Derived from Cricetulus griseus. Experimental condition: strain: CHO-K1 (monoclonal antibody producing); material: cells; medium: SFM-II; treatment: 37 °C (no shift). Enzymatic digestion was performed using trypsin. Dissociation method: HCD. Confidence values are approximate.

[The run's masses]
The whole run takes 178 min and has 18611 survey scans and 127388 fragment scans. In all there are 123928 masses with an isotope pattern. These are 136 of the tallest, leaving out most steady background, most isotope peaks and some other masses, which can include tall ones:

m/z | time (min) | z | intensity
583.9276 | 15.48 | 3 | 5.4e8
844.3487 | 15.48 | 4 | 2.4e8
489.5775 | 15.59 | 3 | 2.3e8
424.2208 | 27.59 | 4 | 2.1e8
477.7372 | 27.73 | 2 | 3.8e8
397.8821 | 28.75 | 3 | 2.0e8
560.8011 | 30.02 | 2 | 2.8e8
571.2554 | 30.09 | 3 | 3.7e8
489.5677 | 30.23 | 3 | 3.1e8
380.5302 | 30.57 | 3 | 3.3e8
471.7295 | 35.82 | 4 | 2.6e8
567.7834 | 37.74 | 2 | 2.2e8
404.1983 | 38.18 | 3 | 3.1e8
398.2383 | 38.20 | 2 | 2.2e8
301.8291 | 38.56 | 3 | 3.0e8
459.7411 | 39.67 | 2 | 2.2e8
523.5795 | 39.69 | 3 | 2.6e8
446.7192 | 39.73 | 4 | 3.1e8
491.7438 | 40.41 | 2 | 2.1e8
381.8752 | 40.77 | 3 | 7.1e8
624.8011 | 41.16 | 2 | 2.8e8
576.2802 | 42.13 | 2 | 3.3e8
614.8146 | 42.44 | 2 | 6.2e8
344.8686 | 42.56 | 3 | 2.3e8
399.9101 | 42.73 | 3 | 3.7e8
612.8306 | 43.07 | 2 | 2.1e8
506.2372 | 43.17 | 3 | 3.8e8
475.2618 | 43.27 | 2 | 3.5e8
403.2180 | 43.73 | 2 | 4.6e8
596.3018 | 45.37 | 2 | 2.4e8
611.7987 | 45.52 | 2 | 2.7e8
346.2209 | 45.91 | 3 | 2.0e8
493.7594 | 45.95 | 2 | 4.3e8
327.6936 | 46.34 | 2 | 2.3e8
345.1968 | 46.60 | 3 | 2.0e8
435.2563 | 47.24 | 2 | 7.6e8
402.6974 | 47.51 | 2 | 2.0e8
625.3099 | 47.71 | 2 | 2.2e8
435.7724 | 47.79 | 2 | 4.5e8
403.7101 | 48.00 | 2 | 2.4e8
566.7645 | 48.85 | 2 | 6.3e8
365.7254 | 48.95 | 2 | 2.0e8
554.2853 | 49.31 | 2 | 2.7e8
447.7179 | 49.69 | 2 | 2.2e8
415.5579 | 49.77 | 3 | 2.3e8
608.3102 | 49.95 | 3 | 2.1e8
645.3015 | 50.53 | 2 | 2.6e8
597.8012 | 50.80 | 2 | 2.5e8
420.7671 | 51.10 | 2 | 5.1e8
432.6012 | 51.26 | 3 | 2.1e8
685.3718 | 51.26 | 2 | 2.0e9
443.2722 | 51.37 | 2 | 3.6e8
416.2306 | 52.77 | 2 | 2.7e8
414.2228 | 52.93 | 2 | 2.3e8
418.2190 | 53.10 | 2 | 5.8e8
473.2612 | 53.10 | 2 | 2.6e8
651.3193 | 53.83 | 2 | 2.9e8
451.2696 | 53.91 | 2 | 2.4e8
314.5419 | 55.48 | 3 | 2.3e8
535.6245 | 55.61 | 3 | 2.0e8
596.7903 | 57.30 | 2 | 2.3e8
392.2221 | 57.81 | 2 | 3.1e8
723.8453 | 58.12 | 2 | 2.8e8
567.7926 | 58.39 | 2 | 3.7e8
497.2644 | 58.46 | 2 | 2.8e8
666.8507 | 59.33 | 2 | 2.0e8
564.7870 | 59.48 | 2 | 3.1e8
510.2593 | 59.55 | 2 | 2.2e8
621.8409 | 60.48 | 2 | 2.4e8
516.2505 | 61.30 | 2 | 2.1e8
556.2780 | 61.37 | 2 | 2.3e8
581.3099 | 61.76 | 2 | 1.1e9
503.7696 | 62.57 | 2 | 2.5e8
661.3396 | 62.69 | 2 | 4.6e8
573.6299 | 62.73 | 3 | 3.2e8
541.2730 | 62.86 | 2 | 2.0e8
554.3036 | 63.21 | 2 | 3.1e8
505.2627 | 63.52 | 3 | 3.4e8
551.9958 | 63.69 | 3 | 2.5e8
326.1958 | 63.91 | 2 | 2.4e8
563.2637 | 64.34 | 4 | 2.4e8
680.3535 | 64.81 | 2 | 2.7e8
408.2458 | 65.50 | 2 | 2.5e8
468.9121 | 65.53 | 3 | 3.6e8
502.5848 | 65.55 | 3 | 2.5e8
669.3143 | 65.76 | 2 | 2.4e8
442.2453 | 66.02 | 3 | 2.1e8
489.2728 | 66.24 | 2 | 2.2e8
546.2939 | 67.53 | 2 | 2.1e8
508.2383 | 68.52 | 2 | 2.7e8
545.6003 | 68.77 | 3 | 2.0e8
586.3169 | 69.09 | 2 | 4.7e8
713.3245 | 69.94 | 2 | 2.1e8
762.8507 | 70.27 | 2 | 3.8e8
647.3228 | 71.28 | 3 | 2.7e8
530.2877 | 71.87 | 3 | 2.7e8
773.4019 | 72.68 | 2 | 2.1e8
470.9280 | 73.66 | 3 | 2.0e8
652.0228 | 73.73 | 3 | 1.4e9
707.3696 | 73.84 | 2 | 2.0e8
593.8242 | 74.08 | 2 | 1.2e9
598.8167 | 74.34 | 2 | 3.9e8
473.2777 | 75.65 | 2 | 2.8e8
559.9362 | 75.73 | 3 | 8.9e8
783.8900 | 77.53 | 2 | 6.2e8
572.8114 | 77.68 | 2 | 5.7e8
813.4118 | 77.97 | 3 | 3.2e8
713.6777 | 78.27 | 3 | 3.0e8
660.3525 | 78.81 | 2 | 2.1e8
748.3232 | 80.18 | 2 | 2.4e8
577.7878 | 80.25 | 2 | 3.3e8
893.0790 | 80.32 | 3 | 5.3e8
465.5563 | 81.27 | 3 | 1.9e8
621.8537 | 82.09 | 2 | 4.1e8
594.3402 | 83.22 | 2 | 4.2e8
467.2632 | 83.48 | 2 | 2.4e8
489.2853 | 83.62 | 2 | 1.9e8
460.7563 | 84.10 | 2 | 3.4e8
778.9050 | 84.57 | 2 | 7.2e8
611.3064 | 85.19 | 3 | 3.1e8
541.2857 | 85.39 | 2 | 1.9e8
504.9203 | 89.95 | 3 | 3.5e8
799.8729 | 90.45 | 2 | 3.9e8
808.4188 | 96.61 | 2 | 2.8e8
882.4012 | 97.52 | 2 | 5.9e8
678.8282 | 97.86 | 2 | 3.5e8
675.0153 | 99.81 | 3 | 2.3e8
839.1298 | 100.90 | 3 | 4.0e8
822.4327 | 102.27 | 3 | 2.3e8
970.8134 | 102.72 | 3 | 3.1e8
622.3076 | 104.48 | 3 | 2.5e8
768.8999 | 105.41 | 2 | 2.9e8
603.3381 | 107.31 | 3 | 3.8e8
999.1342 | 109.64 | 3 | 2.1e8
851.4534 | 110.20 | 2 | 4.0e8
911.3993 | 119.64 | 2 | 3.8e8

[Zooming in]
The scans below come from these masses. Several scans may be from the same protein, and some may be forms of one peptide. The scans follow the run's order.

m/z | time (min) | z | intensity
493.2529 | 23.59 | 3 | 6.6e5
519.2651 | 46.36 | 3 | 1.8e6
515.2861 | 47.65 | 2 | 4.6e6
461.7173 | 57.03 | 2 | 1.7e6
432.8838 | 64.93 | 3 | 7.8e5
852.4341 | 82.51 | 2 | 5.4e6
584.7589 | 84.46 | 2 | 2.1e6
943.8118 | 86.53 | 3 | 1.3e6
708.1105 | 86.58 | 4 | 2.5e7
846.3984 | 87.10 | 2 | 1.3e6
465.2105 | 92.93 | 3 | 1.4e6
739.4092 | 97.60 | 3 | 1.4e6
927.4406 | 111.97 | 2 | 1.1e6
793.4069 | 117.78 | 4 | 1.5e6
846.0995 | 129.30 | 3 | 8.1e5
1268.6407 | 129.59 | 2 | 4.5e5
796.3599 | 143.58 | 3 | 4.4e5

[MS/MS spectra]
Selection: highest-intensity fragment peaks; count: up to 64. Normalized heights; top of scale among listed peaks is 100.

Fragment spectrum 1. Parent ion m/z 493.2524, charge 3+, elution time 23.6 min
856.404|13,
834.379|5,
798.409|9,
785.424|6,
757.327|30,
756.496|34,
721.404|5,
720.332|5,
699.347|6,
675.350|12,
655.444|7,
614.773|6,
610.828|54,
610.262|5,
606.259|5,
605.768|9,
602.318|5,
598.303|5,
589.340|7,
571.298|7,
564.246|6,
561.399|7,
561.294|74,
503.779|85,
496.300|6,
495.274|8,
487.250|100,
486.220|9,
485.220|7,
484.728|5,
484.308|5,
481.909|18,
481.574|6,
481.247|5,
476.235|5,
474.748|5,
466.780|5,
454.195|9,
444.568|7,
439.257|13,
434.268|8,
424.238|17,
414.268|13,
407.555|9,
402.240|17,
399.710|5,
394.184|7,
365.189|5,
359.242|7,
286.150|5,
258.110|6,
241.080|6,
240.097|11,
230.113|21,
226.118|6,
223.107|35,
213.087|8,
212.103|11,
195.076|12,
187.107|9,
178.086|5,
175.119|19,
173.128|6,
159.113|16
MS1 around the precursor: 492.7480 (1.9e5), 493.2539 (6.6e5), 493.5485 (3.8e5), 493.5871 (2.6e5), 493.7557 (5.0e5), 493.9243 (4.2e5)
Assignment: QEVDERPQHALR 99%
Matched peaks:
487.250  prec-H2O³⁺
503.779  y8²⁺
561.294  y9²⁺
610.828  y10²⁺
230.113  a2
175.119  y1
439.257  y7²⁺
675.350  y11²⁺
240.097  b2-H2O
407.555  y10³⁺
454.195  b4-H2O
495.274  y8-NH3²⁺
359.242  y3
496.300  y4
241.080  b2-NH3
258.110  b2
226.118  internal PQ
721.404  y6
286.150  internal ER
602.318  y10-NH3²⁺

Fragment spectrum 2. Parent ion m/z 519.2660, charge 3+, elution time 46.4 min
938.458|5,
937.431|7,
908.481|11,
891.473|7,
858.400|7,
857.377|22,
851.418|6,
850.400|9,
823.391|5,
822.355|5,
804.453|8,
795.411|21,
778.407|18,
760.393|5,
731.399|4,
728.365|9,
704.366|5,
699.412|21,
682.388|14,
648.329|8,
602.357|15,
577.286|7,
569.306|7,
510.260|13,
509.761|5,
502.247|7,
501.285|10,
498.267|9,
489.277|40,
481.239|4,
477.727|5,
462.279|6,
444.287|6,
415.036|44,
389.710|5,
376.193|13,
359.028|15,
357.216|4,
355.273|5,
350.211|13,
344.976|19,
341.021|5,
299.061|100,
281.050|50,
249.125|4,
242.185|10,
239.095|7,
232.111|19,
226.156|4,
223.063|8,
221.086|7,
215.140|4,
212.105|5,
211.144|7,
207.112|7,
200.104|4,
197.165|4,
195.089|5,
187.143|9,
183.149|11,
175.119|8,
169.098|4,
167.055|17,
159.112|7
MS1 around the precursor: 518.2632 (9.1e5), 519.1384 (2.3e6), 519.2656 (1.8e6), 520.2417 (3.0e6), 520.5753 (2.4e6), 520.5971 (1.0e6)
Assignment: KPLNC(cam)DEPILSNR 99%
Matched peaks:
489.277  y4
857.377  b7
699.412  y6
602.357  y5
682.388  y6-NH3
376.193  y3
350.211  y6²⁺
175.119  y1
477.727  b8²⁺
226.156  b2

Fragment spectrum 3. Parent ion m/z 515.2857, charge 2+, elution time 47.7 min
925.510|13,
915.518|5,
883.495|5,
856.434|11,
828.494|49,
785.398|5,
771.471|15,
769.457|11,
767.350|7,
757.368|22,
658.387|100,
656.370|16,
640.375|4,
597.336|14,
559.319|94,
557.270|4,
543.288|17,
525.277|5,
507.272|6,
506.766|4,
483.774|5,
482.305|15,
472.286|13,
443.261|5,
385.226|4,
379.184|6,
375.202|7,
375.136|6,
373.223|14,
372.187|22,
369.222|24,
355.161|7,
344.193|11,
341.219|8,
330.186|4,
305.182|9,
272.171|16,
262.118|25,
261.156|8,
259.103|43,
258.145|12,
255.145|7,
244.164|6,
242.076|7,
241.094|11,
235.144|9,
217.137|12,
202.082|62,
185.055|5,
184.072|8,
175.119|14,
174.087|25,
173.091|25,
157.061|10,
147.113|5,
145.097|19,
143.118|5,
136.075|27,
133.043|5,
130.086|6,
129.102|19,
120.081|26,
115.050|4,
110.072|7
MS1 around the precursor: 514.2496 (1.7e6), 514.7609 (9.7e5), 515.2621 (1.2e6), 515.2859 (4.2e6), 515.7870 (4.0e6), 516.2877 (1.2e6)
Assignment: NSGLVSVTPR 99%
Matched peaks:
658.387  y6
559.319  y5
202.082  b2
828.494  y8
259.103  b3
174.087  a2
372.187  b4
272.171  y2
771.471  y7
175.119  y1
472.286  y4
258.145  internal SGL
344.193  a4
241.094  b3-H2O
184.072  b2-H2O
255.145  y2-NH3
355.161  b4-NH3
242.076  b3-NH3
915.518  y9
185.055  b2-NH3
640.375  y6-H2O

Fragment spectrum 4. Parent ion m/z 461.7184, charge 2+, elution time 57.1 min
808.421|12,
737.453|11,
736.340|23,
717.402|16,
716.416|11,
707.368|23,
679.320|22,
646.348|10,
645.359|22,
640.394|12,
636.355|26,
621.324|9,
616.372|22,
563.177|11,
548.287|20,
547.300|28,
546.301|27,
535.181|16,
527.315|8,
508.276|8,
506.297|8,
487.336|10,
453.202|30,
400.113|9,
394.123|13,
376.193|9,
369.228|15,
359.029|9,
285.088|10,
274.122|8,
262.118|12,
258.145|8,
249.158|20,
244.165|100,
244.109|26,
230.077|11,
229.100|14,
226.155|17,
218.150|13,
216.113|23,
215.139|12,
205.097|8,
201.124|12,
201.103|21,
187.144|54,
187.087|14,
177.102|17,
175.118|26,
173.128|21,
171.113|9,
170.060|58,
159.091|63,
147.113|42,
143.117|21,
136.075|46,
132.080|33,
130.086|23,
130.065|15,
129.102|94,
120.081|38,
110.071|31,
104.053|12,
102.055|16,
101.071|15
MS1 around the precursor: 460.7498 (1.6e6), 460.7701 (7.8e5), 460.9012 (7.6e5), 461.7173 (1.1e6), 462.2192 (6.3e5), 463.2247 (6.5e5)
Assignment: WDDYVPK 99%
Matched peaks:
244.165  y2
129.102  y1-H2O
159.091  Imm-W
136.075  Imm-Y
147.113  y1
453.202  prec-NH3²⁺
130.086  y1-NH3
226.155  y2-H2O
394.123  internal DDY
621.324  y5
274.122  a2
506.297  y4

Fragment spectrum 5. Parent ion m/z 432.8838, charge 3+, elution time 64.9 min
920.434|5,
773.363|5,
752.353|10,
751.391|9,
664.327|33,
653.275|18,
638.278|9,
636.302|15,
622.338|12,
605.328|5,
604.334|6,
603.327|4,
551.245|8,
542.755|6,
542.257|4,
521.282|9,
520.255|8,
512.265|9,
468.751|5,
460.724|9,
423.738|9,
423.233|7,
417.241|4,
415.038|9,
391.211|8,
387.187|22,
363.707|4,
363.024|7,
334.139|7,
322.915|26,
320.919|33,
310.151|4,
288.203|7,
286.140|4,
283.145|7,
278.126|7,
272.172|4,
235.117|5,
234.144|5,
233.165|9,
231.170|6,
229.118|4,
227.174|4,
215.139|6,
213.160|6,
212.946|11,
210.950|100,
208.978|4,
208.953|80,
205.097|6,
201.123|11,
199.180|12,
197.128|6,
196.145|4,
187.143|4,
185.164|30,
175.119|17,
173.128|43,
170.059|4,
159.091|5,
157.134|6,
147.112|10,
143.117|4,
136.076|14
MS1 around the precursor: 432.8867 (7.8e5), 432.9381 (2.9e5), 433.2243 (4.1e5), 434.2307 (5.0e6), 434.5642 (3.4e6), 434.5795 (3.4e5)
Assignment: no confident match

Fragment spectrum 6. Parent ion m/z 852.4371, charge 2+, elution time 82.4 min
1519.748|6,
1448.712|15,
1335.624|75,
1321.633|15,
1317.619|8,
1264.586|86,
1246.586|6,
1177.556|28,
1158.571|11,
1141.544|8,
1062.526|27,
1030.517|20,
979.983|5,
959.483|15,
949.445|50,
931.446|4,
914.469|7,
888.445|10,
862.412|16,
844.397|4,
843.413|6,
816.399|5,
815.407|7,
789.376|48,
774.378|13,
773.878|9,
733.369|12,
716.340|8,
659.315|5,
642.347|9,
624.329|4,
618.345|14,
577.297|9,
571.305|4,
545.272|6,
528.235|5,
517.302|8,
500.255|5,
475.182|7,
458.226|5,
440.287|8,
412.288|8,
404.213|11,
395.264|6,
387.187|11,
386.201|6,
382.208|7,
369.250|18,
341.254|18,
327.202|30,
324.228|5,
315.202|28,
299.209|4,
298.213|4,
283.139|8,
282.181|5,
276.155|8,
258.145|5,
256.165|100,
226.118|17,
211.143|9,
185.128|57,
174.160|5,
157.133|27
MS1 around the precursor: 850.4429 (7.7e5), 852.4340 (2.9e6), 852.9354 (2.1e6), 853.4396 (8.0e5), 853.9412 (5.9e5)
Assignment: LAALASDLSEDTLQEK 99%
Matched peaks:
256.165  b3
1264.586  y11
1335.624  y12
185.128  b2
949.445  y8
327.202  internal AALA
1177.556  y10
157.133  a2
1062.526  y9
369.250  b4
341.254  a4
862.412  y7
1448.712  y13
618.345  y5
733.369  y6
404.213  y3
387.187  y3-NH3
642.347  b7
1317.619  y12-H2O
517.302  y4
440.287  b5
412.288  a5
716.340  y6-NH3
276.155  y2
1519.748  y14
386.201  y3-H2O
1246.586  y11-H2O
458.226  internal DTLQ
659.315  y12-H2O²⁺
258.145  y2-H2O
624.329  b7-H2O
844.397  y7-H2O

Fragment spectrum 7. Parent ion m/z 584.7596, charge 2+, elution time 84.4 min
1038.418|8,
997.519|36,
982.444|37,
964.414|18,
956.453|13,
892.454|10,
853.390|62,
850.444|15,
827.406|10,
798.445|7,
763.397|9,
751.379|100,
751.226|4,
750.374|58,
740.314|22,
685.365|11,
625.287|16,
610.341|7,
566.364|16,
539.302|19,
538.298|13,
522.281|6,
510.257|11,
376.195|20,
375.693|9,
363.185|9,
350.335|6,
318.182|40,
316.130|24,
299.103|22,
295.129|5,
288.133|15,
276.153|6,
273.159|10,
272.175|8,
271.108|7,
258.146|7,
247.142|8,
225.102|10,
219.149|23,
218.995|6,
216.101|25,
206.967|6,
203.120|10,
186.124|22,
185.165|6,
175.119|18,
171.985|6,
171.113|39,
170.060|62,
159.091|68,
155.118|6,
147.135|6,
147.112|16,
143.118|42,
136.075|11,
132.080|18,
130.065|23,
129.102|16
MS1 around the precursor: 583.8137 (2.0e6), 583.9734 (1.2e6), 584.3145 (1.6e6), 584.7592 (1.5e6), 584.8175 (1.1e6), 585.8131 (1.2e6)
Assignment: WELDDFSEK 99%
Matched peaks:
159.091  Imm-W
853.390  y7
982.444  y8
316.130  b2
740.314  y6
964.414  y8-H2O
625.287  y5
129.102  y1-H2O
147.112  y1
288.133  a2
510.257  y4
363.185  y3
258.146  y2-H2O
276.153  y2

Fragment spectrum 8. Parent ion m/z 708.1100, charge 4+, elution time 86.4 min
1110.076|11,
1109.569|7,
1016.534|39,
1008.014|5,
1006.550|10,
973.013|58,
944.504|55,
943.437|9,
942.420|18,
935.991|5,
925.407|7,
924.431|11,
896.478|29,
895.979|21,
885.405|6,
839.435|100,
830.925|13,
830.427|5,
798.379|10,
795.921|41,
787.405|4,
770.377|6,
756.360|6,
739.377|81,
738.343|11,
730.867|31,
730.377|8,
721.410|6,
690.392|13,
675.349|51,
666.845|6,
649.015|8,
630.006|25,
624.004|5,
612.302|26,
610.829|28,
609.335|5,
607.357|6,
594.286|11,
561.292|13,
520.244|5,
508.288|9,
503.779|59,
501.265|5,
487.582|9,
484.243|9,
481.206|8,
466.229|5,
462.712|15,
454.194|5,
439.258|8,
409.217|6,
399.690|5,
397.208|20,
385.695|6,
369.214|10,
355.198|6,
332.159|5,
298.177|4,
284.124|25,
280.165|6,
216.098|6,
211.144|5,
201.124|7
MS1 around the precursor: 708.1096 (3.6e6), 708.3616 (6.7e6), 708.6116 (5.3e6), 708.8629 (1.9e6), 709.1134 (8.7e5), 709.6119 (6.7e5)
Against scan 1, the neutral mass is about 1351.68 Da heavier. Recurring here: that scan's y6, y7²⁺, y8²⁺, y9²⁺, y10²⁺ and y11²⁺.
Assignment: PADISQWSGPLSLQEVDERPQHALR 99%
Matched peaks:
839.435  y14²⁺
739.377  y12²⁺
503.779  y8²⁺
973.013  y17²⁺
944.504  y16²⁺
675.349  y11²⁺
795.921  y13²⁺
1016.534  y18²⁺
730.867  y12-NH3²⁺
896.478  y15²⁺ iso1
610.829  y10²⁺
612.302  b6
284.124  b3
630.006  y16³⁺
895.979  y15²⁺
397.208  b4
942.420  b9
830.925  y14-NH3²⁺
561.292  y9²⁺
594.286  b6-H2O
924.431  b9-H2O
1110.076  y19²⁺ iso1
798.379  b7
1006.550  y8
369.214  a4
484.243  b5
439.258  y7²⁺
730.377  y12-H2O²⁺
649.015  y17³⁺
201.124  internal IS
1109.569  y19²⁺
925.407  b9-NH3
721.410  y6
770.377  a7
216.098  internal SQ
885.405  b8
355.198  internal SGPL
280.165  internal PLS-H2O
1008.014  y18-NH3²⁺
211.144  internal PL
935.991  y16-NH3²⁺
830.427  y14-H2O²⁺
466.229  b5-H2O
787.405  y13-NH3²⁺
298.177  internal PLS

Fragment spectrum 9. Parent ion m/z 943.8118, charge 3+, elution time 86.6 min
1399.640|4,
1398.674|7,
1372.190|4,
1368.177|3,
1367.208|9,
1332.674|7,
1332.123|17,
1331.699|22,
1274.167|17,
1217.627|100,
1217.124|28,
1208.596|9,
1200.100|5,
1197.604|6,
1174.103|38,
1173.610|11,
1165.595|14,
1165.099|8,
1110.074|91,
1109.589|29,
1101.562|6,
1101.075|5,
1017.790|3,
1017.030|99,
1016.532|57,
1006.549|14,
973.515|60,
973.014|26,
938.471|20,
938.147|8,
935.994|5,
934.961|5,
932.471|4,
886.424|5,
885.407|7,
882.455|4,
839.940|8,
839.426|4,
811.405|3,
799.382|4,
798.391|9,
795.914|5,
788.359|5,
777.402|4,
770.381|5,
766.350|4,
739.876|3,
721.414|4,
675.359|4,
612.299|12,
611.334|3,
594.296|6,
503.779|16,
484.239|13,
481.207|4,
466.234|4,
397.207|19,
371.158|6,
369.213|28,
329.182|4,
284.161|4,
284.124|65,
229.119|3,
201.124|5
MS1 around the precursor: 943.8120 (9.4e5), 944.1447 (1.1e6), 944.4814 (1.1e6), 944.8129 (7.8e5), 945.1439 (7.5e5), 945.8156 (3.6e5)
The same neutral mass as scan 8, at another charge and at about the same time. Shared peaks include scan 8's y8, y8²⁺, y11²⁺, y13²⁺, y14²⁺, y17²⁺, y18²⁺ and y19²⁺.
Assignment: PADISQWSGPLSLQEVDERPQHALR 90%
Matched peaks:
1017.030  y18²⁺ iso1
284.124  b3
973.515  y17²⁺ iso1
1016.532  y18²⁺
1109.589  y19²⁺
1217.124  y21²⁺
369.213  a4
973.014  y17²⁺
1331.699  y11-H2O
397.207  b4
503.779  y8²⁺
1165.595  y20-NH3²⁺ iso1
1006.549  y8
484.239  b5
612.299  b6
1173.610  y20²⁺
1208.596  y21-NH3²⁺
798.391  b7
938.147  prec-NH3³⁺
1165.099  y20-NH3²⁺
885.407  b8
1332.674  y11-NH3
594.296  b6-H2O
1101.075  y19-NH3²⁺
770.381  a7
935.994  y16-NH3²⁺
795.914  y13²⁺
721.414  y6
839.426  y14²⁺
329.182  internal ISQ
675.359  y11²⁺
466.234  b5-H2O

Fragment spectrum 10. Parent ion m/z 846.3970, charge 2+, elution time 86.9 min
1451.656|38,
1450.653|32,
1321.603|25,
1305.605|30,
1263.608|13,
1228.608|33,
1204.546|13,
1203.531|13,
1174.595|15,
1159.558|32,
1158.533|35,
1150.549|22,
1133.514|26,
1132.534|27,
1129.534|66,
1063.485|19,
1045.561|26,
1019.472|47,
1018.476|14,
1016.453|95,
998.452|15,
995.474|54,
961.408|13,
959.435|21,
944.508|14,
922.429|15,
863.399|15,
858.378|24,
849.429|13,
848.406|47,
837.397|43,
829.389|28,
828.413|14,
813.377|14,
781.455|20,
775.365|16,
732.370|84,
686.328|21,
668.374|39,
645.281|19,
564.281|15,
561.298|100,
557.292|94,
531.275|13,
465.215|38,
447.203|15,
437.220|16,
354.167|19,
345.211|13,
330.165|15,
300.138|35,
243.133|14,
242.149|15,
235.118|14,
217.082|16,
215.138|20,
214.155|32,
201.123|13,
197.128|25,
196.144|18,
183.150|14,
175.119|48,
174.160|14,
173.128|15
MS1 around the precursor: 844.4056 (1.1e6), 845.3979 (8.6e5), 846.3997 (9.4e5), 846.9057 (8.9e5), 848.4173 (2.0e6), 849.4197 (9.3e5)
Assignment: QIEYYFSTENLER 99%
Matched peaks:
995.474  y8
175.119  y1
848.406  y7
837.397  prec-H2O²⁺
1451.656  y11 iso1
1158.533  y9
214.155  a2
1450.653  y11
1321.603  y10
354.167  b3-NH3
242.149  b2
Apparently also in the isolation window: IEDSEPHIPLIDDTDAEDDAPTK, 3+, precursor 846.05. Ions: b2 243.133, y3 345.211, y5 531.275, y9 961.408, b9 1018.476

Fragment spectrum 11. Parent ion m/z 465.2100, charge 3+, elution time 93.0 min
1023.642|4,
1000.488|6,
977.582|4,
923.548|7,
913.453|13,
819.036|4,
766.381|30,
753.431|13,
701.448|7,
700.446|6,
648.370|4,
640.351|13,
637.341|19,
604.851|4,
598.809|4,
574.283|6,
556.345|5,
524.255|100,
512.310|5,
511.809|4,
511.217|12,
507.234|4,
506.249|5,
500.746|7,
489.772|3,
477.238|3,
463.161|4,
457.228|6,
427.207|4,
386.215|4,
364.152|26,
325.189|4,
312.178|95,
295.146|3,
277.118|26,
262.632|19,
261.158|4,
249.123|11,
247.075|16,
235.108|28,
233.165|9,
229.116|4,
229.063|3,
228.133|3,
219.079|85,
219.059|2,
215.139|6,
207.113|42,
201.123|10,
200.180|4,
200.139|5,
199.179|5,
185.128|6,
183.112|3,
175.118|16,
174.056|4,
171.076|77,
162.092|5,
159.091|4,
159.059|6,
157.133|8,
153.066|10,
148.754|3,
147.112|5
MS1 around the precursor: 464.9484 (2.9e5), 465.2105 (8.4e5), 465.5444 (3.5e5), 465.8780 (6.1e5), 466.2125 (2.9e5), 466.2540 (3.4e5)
Assignment: DMFSFEIPDHR 99%
Matched peaks:
524.255  y4
312.178  y2
219.079  a2
207.113  internal FS-CO
766.381  y6
235.108  internal FS
364.152  internal SFE
277.118  internal FE
637.341  y5
262.632  y4²⁺
175.118  y1
247.075  b2
913.453  y7
511.217  internal FSFE
249.123  internal FE-CO
500.746  y8²⁺
1000.488  y8
574.283  y9²⁺
457.228  y7²⁺
506.249  y4-H2O
463.161  b4-H2O
507.234  y4-NH3
427.207  y3
295.146  y2-NH3
229.063  b2-H2O

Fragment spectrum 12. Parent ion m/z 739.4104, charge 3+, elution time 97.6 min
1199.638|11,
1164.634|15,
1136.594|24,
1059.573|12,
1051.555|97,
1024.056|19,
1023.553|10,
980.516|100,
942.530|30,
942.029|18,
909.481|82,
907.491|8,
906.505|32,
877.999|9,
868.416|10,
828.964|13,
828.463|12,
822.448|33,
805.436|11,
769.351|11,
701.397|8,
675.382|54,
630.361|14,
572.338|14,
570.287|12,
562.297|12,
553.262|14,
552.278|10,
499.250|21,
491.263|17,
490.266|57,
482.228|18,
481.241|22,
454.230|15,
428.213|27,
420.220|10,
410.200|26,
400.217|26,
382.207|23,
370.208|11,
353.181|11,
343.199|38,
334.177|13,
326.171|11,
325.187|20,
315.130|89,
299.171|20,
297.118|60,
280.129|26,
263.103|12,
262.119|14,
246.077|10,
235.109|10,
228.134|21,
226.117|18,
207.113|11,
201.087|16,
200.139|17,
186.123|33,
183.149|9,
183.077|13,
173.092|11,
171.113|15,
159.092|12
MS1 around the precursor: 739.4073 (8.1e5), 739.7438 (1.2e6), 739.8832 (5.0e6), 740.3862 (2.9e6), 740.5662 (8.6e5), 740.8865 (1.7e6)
Assignment: VAYAGVEVDELGKVLTPTQVK 90%
Matched peaks:
906.505  y17²⁺
942.530  y18²⁺ iso1
1024.056  y19²⁺ iso1
942.029  y18²⁺
171.113  b2
572.338  y5
828.964  y15²⁺ iso1
334.177  b3
828.463  y15²⁺
1023.553  y19²⁺
877.999  y16²⁺
Apparently also in the isolation window: EANLAASFGKPINF, 2+, precursor 739.88. Ions: b2 201.087, y2 280.129, b3 315.130, b4 428.213, y4 490.266, b5 499.250, b6 570.287, y6 675.382, y7 822.448, y8 909.481, y9 980.516, y10 1051.555, y11 1164.634, b12 1199.638

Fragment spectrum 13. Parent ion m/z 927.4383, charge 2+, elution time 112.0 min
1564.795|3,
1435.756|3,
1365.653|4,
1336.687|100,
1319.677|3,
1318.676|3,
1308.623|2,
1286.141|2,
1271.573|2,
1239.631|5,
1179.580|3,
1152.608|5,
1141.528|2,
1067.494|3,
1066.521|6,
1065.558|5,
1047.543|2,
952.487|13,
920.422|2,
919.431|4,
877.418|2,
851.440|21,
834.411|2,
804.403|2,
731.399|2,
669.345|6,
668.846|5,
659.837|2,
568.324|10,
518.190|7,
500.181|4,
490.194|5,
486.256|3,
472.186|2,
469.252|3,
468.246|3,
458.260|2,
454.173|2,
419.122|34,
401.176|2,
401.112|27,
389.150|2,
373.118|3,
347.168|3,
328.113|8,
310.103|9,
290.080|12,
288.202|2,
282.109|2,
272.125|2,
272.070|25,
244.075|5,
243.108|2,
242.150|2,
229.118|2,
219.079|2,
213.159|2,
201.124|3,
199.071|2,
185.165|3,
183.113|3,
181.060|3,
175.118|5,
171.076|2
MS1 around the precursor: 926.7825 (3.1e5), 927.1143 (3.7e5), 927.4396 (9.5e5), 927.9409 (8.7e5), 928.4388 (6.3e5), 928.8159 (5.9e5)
Assignment: EC(cam)EVPSSLTPADVFFR 99%
Matched peaks:
1336.687  y12
419.122  b3
401.112  b3-H2O
272.070  b2-H2O
851.440  y7
952.487  y8
290.080  b2
568.324  y4
518.190  b4
669.345  y12²⁺ iso1
1152.608  y10
668.846  y12²⁺
490.194  a4
175.118  y1
1239.631  y11
500.181  b4-H2O
1435.756  y13
1319.677  y12-H2O iso1
1318.676  y12-H2O
469.252  y3
1564.795  y14
183.113  internal SL-H2O
486.256  internal PSSLT
201.124  internal SL
389.150  internal C(cam)EV
229.118  internal EV
659.837  y12-H2O²⁺
272.125  internal PSS
834.411  y7-NH3

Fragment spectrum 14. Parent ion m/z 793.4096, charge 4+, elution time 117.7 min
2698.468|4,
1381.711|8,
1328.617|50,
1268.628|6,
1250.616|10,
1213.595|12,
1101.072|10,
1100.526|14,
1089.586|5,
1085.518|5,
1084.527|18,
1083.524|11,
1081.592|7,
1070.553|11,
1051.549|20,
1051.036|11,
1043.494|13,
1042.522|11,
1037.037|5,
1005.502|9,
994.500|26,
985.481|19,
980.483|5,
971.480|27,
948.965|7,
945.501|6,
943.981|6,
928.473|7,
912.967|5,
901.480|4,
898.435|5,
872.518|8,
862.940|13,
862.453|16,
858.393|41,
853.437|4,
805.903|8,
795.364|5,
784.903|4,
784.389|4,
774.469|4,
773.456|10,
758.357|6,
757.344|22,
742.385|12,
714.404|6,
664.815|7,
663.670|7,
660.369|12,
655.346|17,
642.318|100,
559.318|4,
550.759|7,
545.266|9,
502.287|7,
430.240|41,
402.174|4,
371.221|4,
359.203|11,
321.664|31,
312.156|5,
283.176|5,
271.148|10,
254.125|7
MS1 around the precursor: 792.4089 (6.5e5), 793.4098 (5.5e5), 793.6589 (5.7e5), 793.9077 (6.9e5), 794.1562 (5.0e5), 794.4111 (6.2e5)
Assignment: NRPSSISWDGLDPGKLYTLVLTDPDAPSR 99%
Matched peaks:
642.318  y6
1328.617  b12
858.393  y8
430.240  y4
321.664  y6²⁺
971.480  y9
994.500  b18²⁺
757.344  y7
985.481  b18-H2O²⁺
655.346  b6
862.453  b16²⁺
1100.526  b10
1043.494  b9
742.385  b7
1213.595  b11
660.369  internal PGKLYT
1051.036  b19²⁺
359.203  y3
1070.553  y10
1042.522  b19-NH3²⁺
271.148  b2
545.266  y5
805.903  b15²⁺
664.815  b12²⁺
254.125  b2-NH3
550.759  b10²⁺
928.473  b8
943.981  b17²⁺
283.176  internal PGK
853.437  b16-H2O²⁺

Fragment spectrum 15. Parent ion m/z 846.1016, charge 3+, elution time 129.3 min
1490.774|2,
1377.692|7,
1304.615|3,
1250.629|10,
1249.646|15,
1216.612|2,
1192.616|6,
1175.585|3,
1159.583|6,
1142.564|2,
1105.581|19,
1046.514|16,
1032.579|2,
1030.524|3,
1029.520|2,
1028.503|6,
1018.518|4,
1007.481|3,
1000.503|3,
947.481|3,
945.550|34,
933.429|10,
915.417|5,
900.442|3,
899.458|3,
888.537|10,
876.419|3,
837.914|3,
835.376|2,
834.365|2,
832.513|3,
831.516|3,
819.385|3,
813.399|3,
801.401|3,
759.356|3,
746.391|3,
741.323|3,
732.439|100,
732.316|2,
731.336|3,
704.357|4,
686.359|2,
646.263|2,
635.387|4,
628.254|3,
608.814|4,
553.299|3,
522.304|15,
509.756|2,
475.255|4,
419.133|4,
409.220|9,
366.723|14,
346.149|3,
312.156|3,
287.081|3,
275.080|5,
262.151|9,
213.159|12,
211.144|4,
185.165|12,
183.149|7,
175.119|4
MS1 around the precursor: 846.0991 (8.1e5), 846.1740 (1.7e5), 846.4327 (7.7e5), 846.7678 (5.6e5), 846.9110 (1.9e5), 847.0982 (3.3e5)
Assignment: IVFDTQGDGILGAGSC(cam)GGVPILFSR 99%
Matched peaks:
732.439  y6
945.550  y9
1105.581  y10
1046.514  b10
522.304  y4
1249.646  y12
366.723  y6²⁺
213.159  b2
185.165  a2
933.429  b9
888.537  y8
262.151  y2
409.220  y3
1377.692  y14
183.149  internal PI-CO
1028.503  b10-H2O
1192.616  y11
1159.583  b11
275.080  internal C(cam)GG
915.417  b9-H2O
475.255  b4
635.387  y5
1018.518  a10
704.357  b6
211.144  internal PI
175.119  y1
553.299  y10²⁺
876.419  b8
1175.585  y11-NH3
832.513  y7 iso1
831.516  y7
1216.612  b12
1490.774  y15
1142.564  b11-NH3
686.359  b6-H2O

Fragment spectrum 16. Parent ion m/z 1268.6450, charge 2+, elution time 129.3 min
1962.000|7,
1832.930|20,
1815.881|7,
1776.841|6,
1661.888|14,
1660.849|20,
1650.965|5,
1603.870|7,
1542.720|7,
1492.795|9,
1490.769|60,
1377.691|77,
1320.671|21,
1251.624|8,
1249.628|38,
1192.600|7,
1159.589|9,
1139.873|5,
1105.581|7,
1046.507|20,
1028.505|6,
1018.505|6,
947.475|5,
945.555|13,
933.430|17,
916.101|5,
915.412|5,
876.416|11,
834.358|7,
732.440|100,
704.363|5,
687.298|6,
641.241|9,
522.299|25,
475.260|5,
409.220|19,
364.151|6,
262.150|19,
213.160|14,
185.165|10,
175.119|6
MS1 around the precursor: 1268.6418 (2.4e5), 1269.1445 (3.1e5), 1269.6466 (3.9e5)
Same neutral mass as scan 15, in a different charge state and at about the same time. The peaks in common include scan 15's y4, y6, y9, y10, y11, y12, y14 and y15.
Assignment: IVFDTQGDGILGAGSC(cam)GGVPILFSR 99%
Matched peaks:
732.440  y6
1377.691  y14
1490.769  y15
1249.628  y12
522.299  y4
1320.671  y13
1046.507  b10
1832.930  y19
262.150  y2
409.220  y3
933.430  b9
213.160  b2
945.555  y9
876.416  b8
185.165  a2
1159.589  b11
1192.600  y11
1815.881  y19-NH3
1105.581  y10
1603.870  y16
1028.505  b10-H2O
175.119  y1
364.151  internal FDT
475.260  b4
704.363  b6
915.412  b9-H2O

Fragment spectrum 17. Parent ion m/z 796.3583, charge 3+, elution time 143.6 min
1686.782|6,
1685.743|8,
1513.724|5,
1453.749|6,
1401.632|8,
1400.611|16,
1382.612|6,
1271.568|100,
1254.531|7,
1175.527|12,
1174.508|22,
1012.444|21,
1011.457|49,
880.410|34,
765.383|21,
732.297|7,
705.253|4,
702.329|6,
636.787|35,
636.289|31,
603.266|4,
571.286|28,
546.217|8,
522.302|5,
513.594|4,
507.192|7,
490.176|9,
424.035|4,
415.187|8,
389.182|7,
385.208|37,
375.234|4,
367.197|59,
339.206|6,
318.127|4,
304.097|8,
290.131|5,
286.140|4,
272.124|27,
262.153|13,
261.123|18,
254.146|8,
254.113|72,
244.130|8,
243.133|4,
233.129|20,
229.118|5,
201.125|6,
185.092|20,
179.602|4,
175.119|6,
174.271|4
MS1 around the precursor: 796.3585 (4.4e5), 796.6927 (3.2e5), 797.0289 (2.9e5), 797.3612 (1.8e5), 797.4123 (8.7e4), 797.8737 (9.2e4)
Assignment: (ac)-AASLWMGDLEPYMDENFISR 99%
Matched peaks:
1271.568  y10
254.113  b3-H2O
367.197  b4-H2O
1011.457  y8
385.208  b4
636.787  y10²⁺ iso1
880.410  y7
636.289  y10²⁺
571.286  b5
272.124  b3
1174.508  y9
765.383  y6
185.092  b2
233.129  internal PY-CO
261.123  internal PY
1400.611  y11
262.153  y2
490.176  internal WMGD
244.130  a3
1685.743  y14
304.097  internal MGD
1254.531  y10-NH3
507.192  internal PYMD
702.329  b6
175.119  y1
201.125  internal SL
1382.612  y11-H2O
522.302  y4
290.131  internal WM-CO
229.118  internal DL
243.133  internal LE
375.234  y3
286.140  internal GDL
318.127  internal WM

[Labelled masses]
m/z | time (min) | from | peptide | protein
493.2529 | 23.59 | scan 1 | QEVDERPQHALR | Pebp1
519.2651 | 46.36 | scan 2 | KPLNC(cam)DEPILSNR | Pebp1
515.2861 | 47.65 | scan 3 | NSGLVSVTPR | Nup133
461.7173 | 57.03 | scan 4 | WDDYVPK | Pebp1
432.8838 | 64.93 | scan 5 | unassigned | -
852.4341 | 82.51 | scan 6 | LAALASDLSEDTLQEK | Nup133
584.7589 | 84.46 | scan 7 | WELDDFSEK | Nup133
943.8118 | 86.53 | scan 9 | PADISQWSGPLSLQEVDERPQHALR | Pebp1
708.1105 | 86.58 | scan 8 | PADISQWSGPLSLQEVDERPQHALR | Pebp1
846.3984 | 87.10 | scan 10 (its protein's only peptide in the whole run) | QIEYYFSTENLER | Larp1b (rests on one peptide)
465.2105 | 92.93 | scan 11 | DMFSFEIPDHR | Pak1ip1
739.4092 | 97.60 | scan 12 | VAYAGVEVDELGKVLTPTQVK | Pebp1
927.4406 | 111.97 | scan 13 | EC(cam)EVPSSLTPADVFFR | Nup133
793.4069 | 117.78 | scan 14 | NRPSSISWDGLDPGKLYTLVLTDPDAPSR | Pebp1
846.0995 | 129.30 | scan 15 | IVFDTQGDGILGAGSC(cam)GGVPILFSR | Nup133
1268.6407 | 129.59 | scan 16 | IVFDTQGDGILGAGSC(cam)GGVPILFSR | Nup133
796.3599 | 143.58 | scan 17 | (ac)-AASLWMGDLEPYMDENFISR | Trnau1ap

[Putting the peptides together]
- Scans 1, 2, 4, 8, 9, 12 and 14: 6 peptides of Phosphatidylethanolamine-binding protein 1 (Pebp1, A0A8C2MPJ6). These scans cover residues 2-76, 149-161 and 193-199 of its 207 residues.
- Scans 3, 6, 7, 13, 15 and 16: 5 peptides of Nuclear pore complex protein Nup133 (Nup133, A0A8C2MEZ6). These scans cover residues 296-304, 441-475, 675-690 and 975-990 of its 1155 residues.